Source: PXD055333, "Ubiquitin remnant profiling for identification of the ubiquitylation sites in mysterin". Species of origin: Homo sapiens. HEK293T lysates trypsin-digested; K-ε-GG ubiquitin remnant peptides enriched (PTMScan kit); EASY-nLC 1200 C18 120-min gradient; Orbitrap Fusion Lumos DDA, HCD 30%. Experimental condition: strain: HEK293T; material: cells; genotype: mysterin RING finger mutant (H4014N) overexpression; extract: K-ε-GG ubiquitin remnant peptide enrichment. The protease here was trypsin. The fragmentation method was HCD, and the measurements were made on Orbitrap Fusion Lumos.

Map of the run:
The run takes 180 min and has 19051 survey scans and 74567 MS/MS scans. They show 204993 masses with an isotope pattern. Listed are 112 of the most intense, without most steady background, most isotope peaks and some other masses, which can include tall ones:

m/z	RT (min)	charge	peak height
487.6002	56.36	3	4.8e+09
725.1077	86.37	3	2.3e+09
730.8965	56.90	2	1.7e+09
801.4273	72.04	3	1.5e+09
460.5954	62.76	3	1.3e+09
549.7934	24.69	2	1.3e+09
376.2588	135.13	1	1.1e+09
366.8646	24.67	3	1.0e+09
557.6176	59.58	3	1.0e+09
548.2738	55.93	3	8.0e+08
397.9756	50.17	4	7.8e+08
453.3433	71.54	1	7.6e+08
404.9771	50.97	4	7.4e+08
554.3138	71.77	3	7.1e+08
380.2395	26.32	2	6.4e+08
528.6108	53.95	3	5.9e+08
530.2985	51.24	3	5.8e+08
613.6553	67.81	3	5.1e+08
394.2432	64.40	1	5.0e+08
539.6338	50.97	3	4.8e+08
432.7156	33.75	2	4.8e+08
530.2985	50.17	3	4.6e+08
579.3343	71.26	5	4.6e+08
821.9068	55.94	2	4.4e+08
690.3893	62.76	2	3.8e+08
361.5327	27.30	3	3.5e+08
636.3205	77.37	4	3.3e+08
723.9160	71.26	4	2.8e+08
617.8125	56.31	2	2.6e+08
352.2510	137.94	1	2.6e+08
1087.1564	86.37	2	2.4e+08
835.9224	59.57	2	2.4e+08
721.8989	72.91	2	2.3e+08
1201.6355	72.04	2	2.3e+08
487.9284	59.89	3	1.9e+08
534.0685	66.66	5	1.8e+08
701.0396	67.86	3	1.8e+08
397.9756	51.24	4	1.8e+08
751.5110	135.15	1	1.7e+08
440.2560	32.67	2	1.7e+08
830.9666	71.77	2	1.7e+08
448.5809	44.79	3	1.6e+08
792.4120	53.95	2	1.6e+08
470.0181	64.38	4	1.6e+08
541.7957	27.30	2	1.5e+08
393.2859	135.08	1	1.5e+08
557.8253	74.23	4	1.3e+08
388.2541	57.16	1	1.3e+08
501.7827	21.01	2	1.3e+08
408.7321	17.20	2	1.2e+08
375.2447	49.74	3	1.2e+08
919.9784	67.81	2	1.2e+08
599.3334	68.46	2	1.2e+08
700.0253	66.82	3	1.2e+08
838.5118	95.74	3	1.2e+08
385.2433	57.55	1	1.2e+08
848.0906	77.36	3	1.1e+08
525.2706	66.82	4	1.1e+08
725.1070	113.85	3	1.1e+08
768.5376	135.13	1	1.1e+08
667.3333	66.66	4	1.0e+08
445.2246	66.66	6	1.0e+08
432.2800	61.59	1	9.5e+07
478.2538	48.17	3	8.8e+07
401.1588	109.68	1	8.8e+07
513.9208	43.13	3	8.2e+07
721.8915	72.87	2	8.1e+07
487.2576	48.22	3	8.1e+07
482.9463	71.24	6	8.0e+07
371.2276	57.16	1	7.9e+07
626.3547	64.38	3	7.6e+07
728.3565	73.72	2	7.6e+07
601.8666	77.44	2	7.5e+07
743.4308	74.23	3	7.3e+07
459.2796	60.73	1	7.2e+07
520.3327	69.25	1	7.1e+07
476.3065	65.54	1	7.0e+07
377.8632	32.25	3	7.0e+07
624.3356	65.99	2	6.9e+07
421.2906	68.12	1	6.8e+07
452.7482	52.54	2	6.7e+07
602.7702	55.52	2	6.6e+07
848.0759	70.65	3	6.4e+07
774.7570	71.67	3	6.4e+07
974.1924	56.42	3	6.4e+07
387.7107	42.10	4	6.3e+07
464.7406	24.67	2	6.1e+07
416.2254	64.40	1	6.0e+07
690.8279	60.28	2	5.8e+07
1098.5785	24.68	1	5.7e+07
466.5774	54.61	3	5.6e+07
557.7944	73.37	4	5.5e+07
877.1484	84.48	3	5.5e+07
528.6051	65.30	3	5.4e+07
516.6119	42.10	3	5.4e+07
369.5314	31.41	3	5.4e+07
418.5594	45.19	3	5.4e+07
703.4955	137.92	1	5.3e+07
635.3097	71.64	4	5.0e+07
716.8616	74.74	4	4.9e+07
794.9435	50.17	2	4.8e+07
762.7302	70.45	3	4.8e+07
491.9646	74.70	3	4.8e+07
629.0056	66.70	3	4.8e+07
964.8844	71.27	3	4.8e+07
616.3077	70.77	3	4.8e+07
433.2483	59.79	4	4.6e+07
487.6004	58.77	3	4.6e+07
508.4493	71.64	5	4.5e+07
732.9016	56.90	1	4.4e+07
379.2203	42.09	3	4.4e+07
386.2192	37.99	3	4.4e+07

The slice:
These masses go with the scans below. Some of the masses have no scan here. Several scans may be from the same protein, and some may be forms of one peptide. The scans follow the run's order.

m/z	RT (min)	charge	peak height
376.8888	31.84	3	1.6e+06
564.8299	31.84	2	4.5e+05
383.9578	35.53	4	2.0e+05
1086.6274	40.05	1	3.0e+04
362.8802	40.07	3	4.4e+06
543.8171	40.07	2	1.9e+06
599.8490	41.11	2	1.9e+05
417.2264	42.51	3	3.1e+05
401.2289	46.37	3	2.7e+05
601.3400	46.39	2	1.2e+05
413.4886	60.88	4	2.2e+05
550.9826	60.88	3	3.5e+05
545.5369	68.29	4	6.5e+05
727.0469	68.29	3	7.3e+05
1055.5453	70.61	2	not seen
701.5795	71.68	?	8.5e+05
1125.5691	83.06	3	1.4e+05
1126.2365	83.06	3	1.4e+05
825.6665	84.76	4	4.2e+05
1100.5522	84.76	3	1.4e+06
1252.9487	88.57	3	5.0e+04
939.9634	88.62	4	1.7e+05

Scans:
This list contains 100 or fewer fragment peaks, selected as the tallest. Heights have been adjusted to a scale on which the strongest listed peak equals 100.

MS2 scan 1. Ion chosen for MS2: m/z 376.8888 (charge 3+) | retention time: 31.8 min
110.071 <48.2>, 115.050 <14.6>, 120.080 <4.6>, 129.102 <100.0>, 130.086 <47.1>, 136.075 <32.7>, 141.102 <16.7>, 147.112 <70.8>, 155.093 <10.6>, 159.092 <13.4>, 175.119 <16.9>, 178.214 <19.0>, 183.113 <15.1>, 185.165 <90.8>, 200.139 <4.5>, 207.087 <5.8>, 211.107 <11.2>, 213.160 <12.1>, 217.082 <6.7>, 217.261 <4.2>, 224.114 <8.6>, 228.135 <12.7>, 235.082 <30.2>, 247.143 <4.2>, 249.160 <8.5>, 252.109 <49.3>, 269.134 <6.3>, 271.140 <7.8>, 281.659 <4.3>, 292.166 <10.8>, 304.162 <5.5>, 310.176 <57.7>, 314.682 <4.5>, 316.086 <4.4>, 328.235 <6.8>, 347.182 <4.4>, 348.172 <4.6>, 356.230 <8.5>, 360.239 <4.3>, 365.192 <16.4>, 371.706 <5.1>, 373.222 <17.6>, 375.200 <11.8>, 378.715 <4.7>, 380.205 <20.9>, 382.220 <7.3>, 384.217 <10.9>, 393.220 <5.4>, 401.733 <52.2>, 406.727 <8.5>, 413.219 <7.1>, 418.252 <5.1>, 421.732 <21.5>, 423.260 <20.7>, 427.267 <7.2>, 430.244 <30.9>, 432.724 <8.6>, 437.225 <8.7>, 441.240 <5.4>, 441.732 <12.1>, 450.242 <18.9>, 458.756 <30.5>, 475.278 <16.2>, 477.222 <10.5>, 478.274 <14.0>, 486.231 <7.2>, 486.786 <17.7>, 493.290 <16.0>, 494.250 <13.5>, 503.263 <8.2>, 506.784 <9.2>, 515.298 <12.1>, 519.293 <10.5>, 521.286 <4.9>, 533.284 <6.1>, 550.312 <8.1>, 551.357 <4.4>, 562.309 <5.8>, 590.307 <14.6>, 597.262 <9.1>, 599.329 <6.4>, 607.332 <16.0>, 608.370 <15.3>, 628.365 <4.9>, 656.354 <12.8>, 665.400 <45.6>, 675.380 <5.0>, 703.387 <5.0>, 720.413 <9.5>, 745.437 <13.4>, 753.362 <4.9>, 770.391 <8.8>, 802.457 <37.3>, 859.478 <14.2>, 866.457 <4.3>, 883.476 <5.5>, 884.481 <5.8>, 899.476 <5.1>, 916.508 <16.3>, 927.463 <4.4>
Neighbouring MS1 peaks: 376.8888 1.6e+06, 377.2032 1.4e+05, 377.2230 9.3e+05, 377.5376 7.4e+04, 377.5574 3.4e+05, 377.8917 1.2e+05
Interpreted peaks: 110.07 H immonium, 129.10 y1-H2O, 130.09 y1-NH3, 136.08 Y immonium, 147.11 y1, 185.17 a2, 213.16 b2, 292.17 y2-H2O, 310.18 y2, 365.19 INH internal, 393.22 y5-NH3++, 401.73 y5++, 423.26 y3, 450.24 y6-NH3++, 458.76 y6++, 493.29 HK[+114.0429]L internal, 494.25 NHK[+114.0429] internal, 506.78 y7-NH3++, 515.30 y7++, 519.29 K[+114.0429]LY internal, 607.33 INHK[+114.0429] internal, 656.35 HK[+114.0429]LY internal, 665.40 y4, 802.46 y5, 899.48 y6-NH3, 916.51 y6
Likeliest peptide: VINHK[+114.0429]LYK (firm, 99%)
From: Trifunctional purine biosynthetic protein adenosine-3 (GART, P22102)

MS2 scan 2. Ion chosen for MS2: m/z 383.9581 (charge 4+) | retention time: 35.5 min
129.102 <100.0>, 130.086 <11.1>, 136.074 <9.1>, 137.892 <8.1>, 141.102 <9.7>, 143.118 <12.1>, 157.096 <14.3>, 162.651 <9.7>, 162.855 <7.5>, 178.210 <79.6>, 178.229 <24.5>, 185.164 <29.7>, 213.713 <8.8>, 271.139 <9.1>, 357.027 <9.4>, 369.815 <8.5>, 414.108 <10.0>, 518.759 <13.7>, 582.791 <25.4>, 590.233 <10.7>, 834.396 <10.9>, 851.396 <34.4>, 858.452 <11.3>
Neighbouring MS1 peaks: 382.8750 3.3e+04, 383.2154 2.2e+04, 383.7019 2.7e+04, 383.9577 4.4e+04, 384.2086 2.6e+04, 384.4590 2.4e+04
Interpreted peaks: 129.10 a2, 130.09 y1-NH3, 157.10 b2, 582.79 y9++, 851.40 y7
Likeliest peptide: GVIVAK[+114.0429]SKEEAC[+57.0215]K (fair, 80%); else GVIVAKSK[+114.0429]EEAC[+57.0215]K (speculative, 10%)
From: Trifunctional purine biosynthetic protein adenosine-3 (GART, P22102)

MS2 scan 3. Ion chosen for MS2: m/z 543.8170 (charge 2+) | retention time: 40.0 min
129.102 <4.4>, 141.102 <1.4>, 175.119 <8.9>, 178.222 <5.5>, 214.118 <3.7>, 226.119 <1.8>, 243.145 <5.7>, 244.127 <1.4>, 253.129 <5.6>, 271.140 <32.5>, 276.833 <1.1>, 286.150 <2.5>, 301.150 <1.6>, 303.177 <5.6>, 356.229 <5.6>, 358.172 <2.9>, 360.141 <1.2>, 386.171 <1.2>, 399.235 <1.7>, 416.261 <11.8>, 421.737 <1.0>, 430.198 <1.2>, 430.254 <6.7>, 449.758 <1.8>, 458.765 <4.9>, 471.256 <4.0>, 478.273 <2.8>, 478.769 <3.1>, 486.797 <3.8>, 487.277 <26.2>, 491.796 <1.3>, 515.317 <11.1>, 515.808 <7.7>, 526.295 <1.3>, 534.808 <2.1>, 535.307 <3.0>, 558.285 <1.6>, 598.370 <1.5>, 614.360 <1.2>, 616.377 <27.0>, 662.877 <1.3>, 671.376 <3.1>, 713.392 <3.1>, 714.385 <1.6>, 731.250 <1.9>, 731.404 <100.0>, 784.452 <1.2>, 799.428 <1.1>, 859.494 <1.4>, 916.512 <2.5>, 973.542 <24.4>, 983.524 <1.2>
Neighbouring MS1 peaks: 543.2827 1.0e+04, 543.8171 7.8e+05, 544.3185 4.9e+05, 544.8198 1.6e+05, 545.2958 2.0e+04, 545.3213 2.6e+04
Interpreted peaks: 175.12 y1, 286.15 y2-NH3, 303.18 y2, 356.23 b2, 358.17 K[+114.0429]D internal, 399.24 y3-NH3, 416.26 y3, 471.26 b3, 478.27 y7-H2O++, 487.28 y7++, 534.81 prec-H2O++, 535.31 prec-NH3++, 558.29 K[+114.0429]DTV internal, 598.37 y5-H2O, 616.38 y5, 671.38 b5, 713.39 y6-H2O, 714.39 y6-NH3, 731.40 y6, 784.45 b6, 973.54 y7
Likeliest peptide: IK[+114.0429]DTVLQR (firm, 99%)
From: Trifunctional purine biosynthetic protein adenosine-3 (GART, P22102)

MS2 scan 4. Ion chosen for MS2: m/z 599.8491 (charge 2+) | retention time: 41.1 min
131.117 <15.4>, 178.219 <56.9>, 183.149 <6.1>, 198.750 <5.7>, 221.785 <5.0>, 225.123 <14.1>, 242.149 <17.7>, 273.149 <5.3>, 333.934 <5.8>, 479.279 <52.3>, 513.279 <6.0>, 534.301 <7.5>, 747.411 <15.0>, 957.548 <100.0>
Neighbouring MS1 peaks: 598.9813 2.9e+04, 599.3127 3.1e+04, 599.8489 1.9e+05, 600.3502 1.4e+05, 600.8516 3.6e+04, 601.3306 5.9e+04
Interpreted peaks: 225.12 b2-NH3, 242.15 b2, 479.28 y8++, 534.30 y9-H2O++, 747.41 y6, 957.55 y8
Likeliest peptide: IQPLAK[+114.0429]ATSR (tentative, 60%)
From: Trifunctional purine biosynthetic protein adenosine-3 (GART, P22102), if the peptide is right

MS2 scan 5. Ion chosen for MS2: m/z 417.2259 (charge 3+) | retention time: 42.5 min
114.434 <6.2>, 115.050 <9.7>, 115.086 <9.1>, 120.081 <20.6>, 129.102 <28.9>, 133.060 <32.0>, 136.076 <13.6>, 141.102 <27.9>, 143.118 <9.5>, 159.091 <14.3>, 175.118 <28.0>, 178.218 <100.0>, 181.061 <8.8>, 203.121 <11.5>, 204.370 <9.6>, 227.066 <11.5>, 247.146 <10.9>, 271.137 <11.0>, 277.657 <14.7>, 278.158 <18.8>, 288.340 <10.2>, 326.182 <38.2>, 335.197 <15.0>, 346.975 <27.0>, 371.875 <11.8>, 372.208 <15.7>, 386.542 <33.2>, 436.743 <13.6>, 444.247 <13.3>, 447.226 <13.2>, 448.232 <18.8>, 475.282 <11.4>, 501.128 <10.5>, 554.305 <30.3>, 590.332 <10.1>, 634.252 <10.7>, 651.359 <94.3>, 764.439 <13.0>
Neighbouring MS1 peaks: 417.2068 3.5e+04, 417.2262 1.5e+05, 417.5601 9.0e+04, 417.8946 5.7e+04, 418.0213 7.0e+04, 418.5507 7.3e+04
Interpreted peaks: 175.12 y1, 227.07 b2-NH3, 277.66 y4++, 326.18 y5++, 554.31 y4, 651.36 y5, 764.44 y6
Likeliest peptide: DQK[+114.0429]LPHLER (good, 95%)
From: Trifunctional purine biosynthetic protein adenosine-3 (GART, P22102)

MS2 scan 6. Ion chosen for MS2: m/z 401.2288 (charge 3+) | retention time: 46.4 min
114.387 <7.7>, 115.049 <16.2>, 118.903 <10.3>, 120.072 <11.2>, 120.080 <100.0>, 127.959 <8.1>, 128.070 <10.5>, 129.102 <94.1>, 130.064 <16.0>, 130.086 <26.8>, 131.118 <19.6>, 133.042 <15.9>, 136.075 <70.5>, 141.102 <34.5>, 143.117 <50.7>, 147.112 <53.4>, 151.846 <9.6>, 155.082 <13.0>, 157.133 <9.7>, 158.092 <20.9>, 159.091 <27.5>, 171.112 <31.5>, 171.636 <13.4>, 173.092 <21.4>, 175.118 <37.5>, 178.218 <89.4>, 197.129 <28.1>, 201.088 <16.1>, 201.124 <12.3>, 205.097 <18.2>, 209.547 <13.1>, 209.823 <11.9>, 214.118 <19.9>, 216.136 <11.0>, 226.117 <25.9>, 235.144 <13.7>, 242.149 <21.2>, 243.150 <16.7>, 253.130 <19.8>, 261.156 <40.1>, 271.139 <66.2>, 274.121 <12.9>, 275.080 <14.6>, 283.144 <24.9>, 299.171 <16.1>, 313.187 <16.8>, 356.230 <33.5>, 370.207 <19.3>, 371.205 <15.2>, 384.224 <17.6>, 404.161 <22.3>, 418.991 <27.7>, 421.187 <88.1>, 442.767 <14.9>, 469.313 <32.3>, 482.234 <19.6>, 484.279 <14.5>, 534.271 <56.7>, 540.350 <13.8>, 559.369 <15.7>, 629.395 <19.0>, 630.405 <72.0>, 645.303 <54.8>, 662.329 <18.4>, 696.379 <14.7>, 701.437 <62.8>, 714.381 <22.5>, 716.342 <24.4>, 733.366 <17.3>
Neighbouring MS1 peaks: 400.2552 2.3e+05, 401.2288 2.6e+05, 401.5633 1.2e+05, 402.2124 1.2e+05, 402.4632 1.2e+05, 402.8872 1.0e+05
Interpreted peaks: 129.10 y1-H2O, 130.09 y1-NH3, 133.04 C(cam) immonium, 147.11 y1, 261.16 y2, 313.19 IAQ internal, 356.23 b2, 404.16 y3-NH3, 421.19 y3, 469.31 b3, 534.27 y4, 540.35 b4, 645.30 y5-NH3, 662.33 y5, 716.34 y6-NH3, 733.37 y6
Likeliest peptide: LK[+114.0429]IAQLC[+57.0215]NK (firm, 99%)
From: Trifunctional purine biosynthetic protein adenosine-3 (GART, P22102)

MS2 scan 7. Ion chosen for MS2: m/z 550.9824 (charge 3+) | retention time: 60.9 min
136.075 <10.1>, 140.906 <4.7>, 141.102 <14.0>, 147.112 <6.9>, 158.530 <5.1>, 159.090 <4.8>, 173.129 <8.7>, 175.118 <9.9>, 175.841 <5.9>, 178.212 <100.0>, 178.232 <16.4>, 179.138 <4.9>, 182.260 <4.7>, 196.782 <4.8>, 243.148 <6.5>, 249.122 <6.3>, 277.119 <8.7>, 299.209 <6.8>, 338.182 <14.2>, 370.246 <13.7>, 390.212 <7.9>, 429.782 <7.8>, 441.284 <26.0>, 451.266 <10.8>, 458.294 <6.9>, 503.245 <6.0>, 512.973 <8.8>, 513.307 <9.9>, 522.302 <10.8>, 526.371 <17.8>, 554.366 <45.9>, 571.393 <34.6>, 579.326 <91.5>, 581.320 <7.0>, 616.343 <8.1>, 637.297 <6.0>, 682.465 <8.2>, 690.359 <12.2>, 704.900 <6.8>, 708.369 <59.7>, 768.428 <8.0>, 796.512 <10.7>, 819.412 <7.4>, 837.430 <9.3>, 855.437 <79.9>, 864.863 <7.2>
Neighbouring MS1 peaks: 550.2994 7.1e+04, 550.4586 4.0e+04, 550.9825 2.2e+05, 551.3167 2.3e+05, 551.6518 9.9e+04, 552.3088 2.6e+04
Interpreted peaks: 136.08 Y immonium, 141.10 b3-H2O++, 175.12 y1, 249.12 FE-CO internal, 277.12 FE internal, 299.21 b3, 338.18 y2, 370.25 b4, 390.21 K[+114.0429]F internal, 441.28 b5, 451.27 y3, 522.30 y4, 526.37 a6, 554.37 b6, 579.33 y5, 690.36 y6-H2O, 708.37 y6, 796.51 b7, 837.43 y7-H2O, 855.44 y7
Likeliest peptide: KGLAAIK[+114.0429]FEGAIYR (firm, 99%)
From: Trifunctional purine biosynthetic protein adenosine-3 (GART, P22102)

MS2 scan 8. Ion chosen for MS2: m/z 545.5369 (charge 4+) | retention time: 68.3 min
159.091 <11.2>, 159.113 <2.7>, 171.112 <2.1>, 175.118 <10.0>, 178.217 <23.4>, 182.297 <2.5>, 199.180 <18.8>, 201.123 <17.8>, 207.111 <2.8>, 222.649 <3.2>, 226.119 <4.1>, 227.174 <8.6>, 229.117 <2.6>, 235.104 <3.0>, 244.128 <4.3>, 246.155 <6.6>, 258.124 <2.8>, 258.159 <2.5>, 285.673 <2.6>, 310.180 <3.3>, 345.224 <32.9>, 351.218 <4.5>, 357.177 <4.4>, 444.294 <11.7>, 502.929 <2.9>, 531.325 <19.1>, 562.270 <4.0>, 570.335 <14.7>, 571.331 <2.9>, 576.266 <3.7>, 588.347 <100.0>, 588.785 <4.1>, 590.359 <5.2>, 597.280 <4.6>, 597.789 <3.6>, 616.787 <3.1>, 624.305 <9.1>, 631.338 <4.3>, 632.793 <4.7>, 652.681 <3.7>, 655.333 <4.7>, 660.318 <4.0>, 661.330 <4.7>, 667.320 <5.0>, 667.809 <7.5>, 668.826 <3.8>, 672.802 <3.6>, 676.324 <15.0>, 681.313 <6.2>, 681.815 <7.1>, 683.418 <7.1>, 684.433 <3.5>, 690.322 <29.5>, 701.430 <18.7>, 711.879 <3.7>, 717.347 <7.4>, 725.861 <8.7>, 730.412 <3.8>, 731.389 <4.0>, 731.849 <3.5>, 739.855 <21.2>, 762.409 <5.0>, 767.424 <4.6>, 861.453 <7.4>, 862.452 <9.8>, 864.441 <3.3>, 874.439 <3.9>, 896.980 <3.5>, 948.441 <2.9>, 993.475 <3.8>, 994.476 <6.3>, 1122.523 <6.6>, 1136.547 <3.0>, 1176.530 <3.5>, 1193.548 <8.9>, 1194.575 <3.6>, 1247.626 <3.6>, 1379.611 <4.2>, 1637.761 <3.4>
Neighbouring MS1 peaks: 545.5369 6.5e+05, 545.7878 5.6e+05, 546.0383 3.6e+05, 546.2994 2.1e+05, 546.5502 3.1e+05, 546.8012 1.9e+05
Interpreted peaks: 159.09 W immonium, 171.11 IG internal, 175.12 y1, 201.12 a2, 222.65 y4++, 226.12 GSV-H2O internal, 229.12 b2, 244.13 GSV internal, 246.16 y2, 258.12 AW internal, 285.67 y6-H2O++, 345.22 y3, 351.22 y7++, 357.18 b3, 444.29 y4, 531.33 y5, 570.34 y6-H2O, 588.35 y6, 597.28 b9++, 681.31 b10-H2O++, 681.82 b10-NH3++, 683.42 y7-H2O, 690.32 b10++, 701.43 y7, 739.86 b11++, 864.44 b6, 993.48 b7, 1122.52 b8, 1176.53 b9-NH3, 1193.55 b9
Likeliest peptide: DIQQHK[+114.0429]EEAWVIGSVVAR (firm, 99%)
From: Trifunctional purine biosynthetic protein adenosine-3 (GART, P22102)

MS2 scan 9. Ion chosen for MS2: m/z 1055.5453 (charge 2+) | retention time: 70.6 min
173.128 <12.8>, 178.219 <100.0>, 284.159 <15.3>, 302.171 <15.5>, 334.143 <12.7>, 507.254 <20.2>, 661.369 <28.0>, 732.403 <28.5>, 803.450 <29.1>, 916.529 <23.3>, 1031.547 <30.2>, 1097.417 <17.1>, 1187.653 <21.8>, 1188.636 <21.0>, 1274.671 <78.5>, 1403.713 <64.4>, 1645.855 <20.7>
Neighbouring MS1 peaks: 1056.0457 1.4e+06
Interpreted peaks: 173.13 a2, 284.16 b3-H2O, 302.17 b3, 507.25 TYK[+114.0429] internal, 661.37 y6, 732.40 y7, 803.45 y8, 916.53 y9, 1031.55 y10, 1187.65 y12, 1274.67 y13, 1403.71 y14, 1645.86 y15
Likeliest peptide: SLTYK[+114.0429]ESGVDIAAGNMLVK (firm, 99%)
From: Trifunctional purine biosynthetic protein adenosine-3 (GART, P22102)

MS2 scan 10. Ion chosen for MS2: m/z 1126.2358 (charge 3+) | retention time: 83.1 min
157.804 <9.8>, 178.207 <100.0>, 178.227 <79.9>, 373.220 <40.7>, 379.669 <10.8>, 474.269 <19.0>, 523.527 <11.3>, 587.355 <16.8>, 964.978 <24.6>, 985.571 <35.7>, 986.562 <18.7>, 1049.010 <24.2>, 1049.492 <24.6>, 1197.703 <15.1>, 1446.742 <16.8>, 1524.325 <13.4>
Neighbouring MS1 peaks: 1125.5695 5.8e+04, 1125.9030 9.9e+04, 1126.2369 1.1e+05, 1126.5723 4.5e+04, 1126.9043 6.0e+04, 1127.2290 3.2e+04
Interpreted peaks: 373.22 y3, 474.27 y4, 587.36 y5, 964.98 y18++, 985.57 y9, 1049.01 y20++
Likeliest peptide: IVAK[+114.0429]SSLQYSSPAPDGC[+57.0215]GDQTLGDLLLTPTR isolated at M+2 (tentative, 60%)
From: Trifunctional purine biosynthetic protein adenosine-3 (GART, P22102), if the peptide is right

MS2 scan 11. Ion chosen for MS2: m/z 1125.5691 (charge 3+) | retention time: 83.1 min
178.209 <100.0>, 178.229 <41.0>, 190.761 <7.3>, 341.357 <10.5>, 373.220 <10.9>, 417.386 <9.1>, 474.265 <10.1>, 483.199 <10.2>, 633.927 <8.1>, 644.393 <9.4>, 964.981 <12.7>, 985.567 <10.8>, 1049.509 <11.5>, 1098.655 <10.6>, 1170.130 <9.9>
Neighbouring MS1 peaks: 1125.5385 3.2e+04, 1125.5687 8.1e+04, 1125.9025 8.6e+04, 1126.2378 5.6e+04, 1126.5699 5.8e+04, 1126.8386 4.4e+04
Interpreted peaks: 373.22 y3, 474.27 y4, 964.98 y18++, 985.57 y9, 1098.66 y10
Likeliest peptide: IVAK[+114.0429]SSLQYSSPAPDGC[+57.0215]GDQTLGDLLLTPTR (tentative, 60%)
From: Trifunctional purine biosynthetic protein adenosine-3 (GART, P22102), if the peptide is right

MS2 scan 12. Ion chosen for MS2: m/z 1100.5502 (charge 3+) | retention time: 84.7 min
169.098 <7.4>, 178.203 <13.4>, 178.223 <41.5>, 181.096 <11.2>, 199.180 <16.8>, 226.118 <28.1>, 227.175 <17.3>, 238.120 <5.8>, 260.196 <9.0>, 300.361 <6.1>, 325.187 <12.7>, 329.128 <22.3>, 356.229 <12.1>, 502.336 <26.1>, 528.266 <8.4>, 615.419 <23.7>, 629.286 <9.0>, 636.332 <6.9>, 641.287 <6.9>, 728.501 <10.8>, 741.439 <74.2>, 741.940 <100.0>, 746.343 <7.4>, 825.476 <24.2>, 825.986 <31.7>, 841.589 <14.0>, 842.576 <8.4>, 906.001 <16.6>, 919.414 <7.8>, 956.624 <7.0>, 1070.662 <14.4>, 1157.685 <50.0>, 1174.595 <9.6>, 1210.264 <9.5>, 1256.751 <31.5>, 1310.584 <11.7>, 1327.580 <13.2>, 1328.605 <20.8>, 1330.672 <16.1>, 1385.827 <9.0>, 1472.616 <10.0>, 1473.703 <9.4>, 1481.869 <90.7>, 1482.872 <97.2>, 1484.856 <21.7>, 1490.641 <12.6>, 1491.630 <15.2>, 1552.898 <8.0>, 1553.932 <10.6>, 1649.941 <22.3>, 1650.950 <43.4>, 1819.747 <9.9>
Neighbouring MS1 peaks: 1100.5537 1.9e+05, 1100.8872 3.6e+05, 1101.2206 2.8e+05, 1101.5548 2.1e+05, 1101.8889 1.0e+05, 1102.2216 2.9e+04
Interpreted peaks: 169.10 PA internal, 199.18 a2, 226.12 PQ internal, 227.18 b2, 260.20 y2, 325.19 PQV internal, 329.13 C[+57.0215]PA internal, 356.23 LK[+114.0429] internal, 502.34 y3, 528.27 b5, 615.42 y4, 641.29 PQVSND internal, 728.50 y5, 741.44 y12++, 741.94 y12++ 13C, 825.48 y14++, 841.59 y6, 956.62 y7, 1070.66 y8, 1157.69 y9, 1256.75 y10, 1310.58 b15-NH3, 1327.58 b15, 1481.87 y12, 1482.87 y12 13C, 1490.64 b16, 1552.90 y13, 1649.94 y14, 1650.95 y14 13C
Likeliest peptide: LLEGDGGPNTGGMGAYC[+57.0215]PAPQVSNDLLLK[+114.0429]IK (firm, 99%)
From: Trifunctional purine biosynthetic protein adenosine-3 (GART, P22102)

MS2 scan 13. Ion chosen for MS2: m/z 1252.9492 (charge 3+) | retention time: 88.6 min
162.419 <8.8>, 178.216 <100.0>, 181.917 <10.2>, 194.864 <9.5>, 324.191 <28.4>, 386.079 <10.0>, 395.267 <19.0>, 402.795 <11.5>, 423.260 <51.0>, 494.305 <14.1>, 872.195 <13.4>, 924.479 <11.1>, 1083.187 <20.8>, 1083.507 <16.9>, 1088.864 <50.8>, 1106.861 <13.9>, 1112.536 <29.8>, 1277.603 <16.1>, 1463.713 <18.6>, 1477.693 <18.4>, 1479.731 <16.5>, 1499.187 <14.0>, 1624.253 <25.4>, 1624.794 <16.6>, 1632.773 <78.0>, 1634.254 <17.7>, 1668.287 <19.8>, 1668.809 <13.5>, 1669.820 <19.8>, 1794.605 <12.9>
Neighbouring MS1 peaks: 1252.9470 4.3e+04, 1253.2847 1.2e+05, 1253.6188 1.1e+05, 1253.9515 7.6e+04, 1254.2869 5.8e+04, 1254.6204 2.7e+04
Interpreted peaks: 324.19 b3, 395.27 a4, 423.26 b4, 494.31 b5, 1277.60 y11, 1477.69 y13
Likeliest peptide: [-17.0265]-QVLVAPGNAGTAC[+57.0215]SEK[+114.0429]ISNTAISISDHTALAQFC[+57.0215]K (tentative, 60%)
From: Trifunctional purine biosynthetic protein adenosine-3 (GART, P22102), if the peptide is right

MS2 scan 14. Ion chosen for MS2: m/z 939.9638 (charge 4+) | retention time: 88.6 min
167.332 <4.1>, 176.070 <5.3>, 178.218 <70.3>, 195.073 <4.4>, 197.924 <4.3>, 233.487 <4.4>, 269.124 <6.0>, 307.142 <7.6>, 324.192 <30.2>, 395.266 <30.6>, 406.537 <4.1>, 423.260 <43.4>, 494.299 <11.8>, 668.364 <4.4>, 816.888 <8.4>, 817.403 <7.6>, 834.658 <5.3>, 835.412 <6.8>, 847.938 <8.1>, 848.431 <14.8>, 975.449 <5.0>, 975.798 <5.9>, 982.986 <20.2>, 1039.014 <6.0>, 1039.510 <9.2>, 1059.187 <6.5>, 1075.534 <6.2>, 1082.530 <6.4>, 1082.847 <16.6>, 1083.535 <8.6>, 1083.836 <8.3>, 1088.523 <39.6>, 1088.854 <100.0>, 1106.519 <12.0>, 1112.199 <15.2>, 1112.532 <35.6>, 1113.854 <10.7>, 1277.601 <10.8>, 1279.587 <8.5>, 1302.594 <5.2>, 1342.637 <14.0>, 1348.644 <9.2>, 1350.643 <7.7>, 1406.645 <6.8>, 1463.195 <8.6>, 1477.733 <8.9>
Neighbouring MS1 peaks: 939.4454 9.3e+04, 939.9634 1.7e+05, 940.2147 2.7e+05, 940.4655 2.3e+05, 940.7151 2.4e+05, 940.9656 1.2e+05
Interpreted peaks: 269.12 PGN internal, 307.14 y2, 324.19 b3, 395.27 a4, 423.26 b4, 494.30 b5, 975.45 y26+++, 1039.01 y19++, 1039.51 b20-H2O++, 1059.19 b31+++, 1075.53 y9, 1088.52 y30+++, 1088.85 y30+++ 13C, 1112.20 y31+++, 1112.53 y31+++ 13C, 1277.60 y11, 1477.73 y13
Likeliest peptide: [-17.0265]-QVLVAPGNAGTAC[+57.0215]SEK[+114.0429]ISNTAISISDHTALAQFC[+57.0215]K (good, 90%)
From: Trifunctional purine biosynthetic protein adenosine-3 (GART, P22102)

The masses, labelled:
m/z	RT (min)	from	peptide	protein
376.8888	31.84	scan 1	VINHK[+114.0429]LYK	GART
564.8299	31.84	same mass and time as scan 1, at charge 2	VINHK[+114.0429]LYK	GART
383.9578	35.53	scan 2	GVIVAK[+114.0429]SKEEAC[+57.0215]K (site uncertain)	GART
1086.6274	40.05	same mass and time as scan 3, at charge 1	IK[+114.0429]DTVLQR	GART
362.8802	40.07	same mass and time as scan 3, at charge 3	IK[+114.0429]DTVLQR	GART
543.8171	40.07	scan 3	IK[+114.0429]DTVLQR	GART
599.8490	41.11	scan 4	IQPLAK[+114.0429]ATSR (uncertain)	GART, if the peptide is right
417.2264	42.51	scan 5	DQK[+114.0429]LPHLER	GART
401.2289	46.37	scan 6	LK[+114.0429]IAQLC[+57.0215]NK	GART
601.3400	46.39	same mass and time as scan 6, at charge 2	LK[+114.0429]IAQLC[+57.0215]NK	GART
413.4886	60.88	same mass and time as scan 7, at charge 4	KGLAAIK[+114.0429]FEGAIYR	GART
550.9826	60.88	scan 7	KGLAAIK[+114.0429]FEGAIYR	GART
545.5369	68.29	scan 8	DIQQHK[+114.0429]EEAWVIGSVVAR	GART
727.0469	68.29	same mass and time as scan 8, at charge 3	DIQQHK[+114.0429]EEAWVIGSVVAR	GART
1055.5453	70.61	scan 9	SLTYK[+114.0429]ESGVDIAAGNMLVK	GART
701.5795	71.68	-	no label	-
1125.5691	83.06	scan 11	IVAK[+114.0429]SSLQYSSPAPDGC[+57.0215]GDQTLGDLLLTPTR (uncertain)	GART, if the peptide is right
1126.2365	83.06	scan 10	IVAK[+114.0429]SSLQYSSPAPDGC[+57.0215]GDQTLGDLLLTPTR isolated at M+2 (uncertain)	GART, if the peptide is right
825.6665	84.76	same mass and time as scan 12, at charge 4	LLEGDGGPNTGGMGAYC[+57.0215]PAPQVSNDLLLK[+114.0429]IK	GART
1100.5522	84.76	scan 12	LLEGDGGPNTGGMGAYC[+57.0215]PAPQVSNDLLLK[+114.0429]IK	GART
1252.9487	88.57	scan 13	[-17.0265]-QVLVAPGNAGTAC[+57.0215]SEK[+114.0429]ISNTAISISDHTALAQFC[+57.0215]K (uncertain)	GART, if the peptide is right
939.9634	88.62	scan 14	[-17.0265]-QVLVAPGNAGTAC[+57.0215]SEK[+114.0429]ISNTAISISDHTALAQFC[+57.0215]K	GART

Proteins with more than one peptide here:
- Scans 1, 2, 3, 5, 6, 7, 8, 9, 12 and 14: 10 peptides of Trifunctional purine biosynthetic protein adenosine-3 (GART, P22102). These scans cover residues 29-63, 157-169, 221-257, 405-418, 434-452, 500-508, 596-604, 752-769 and 862-869 of its 1010 residues. Scans 4, 10, 11 and 13 may belong here too.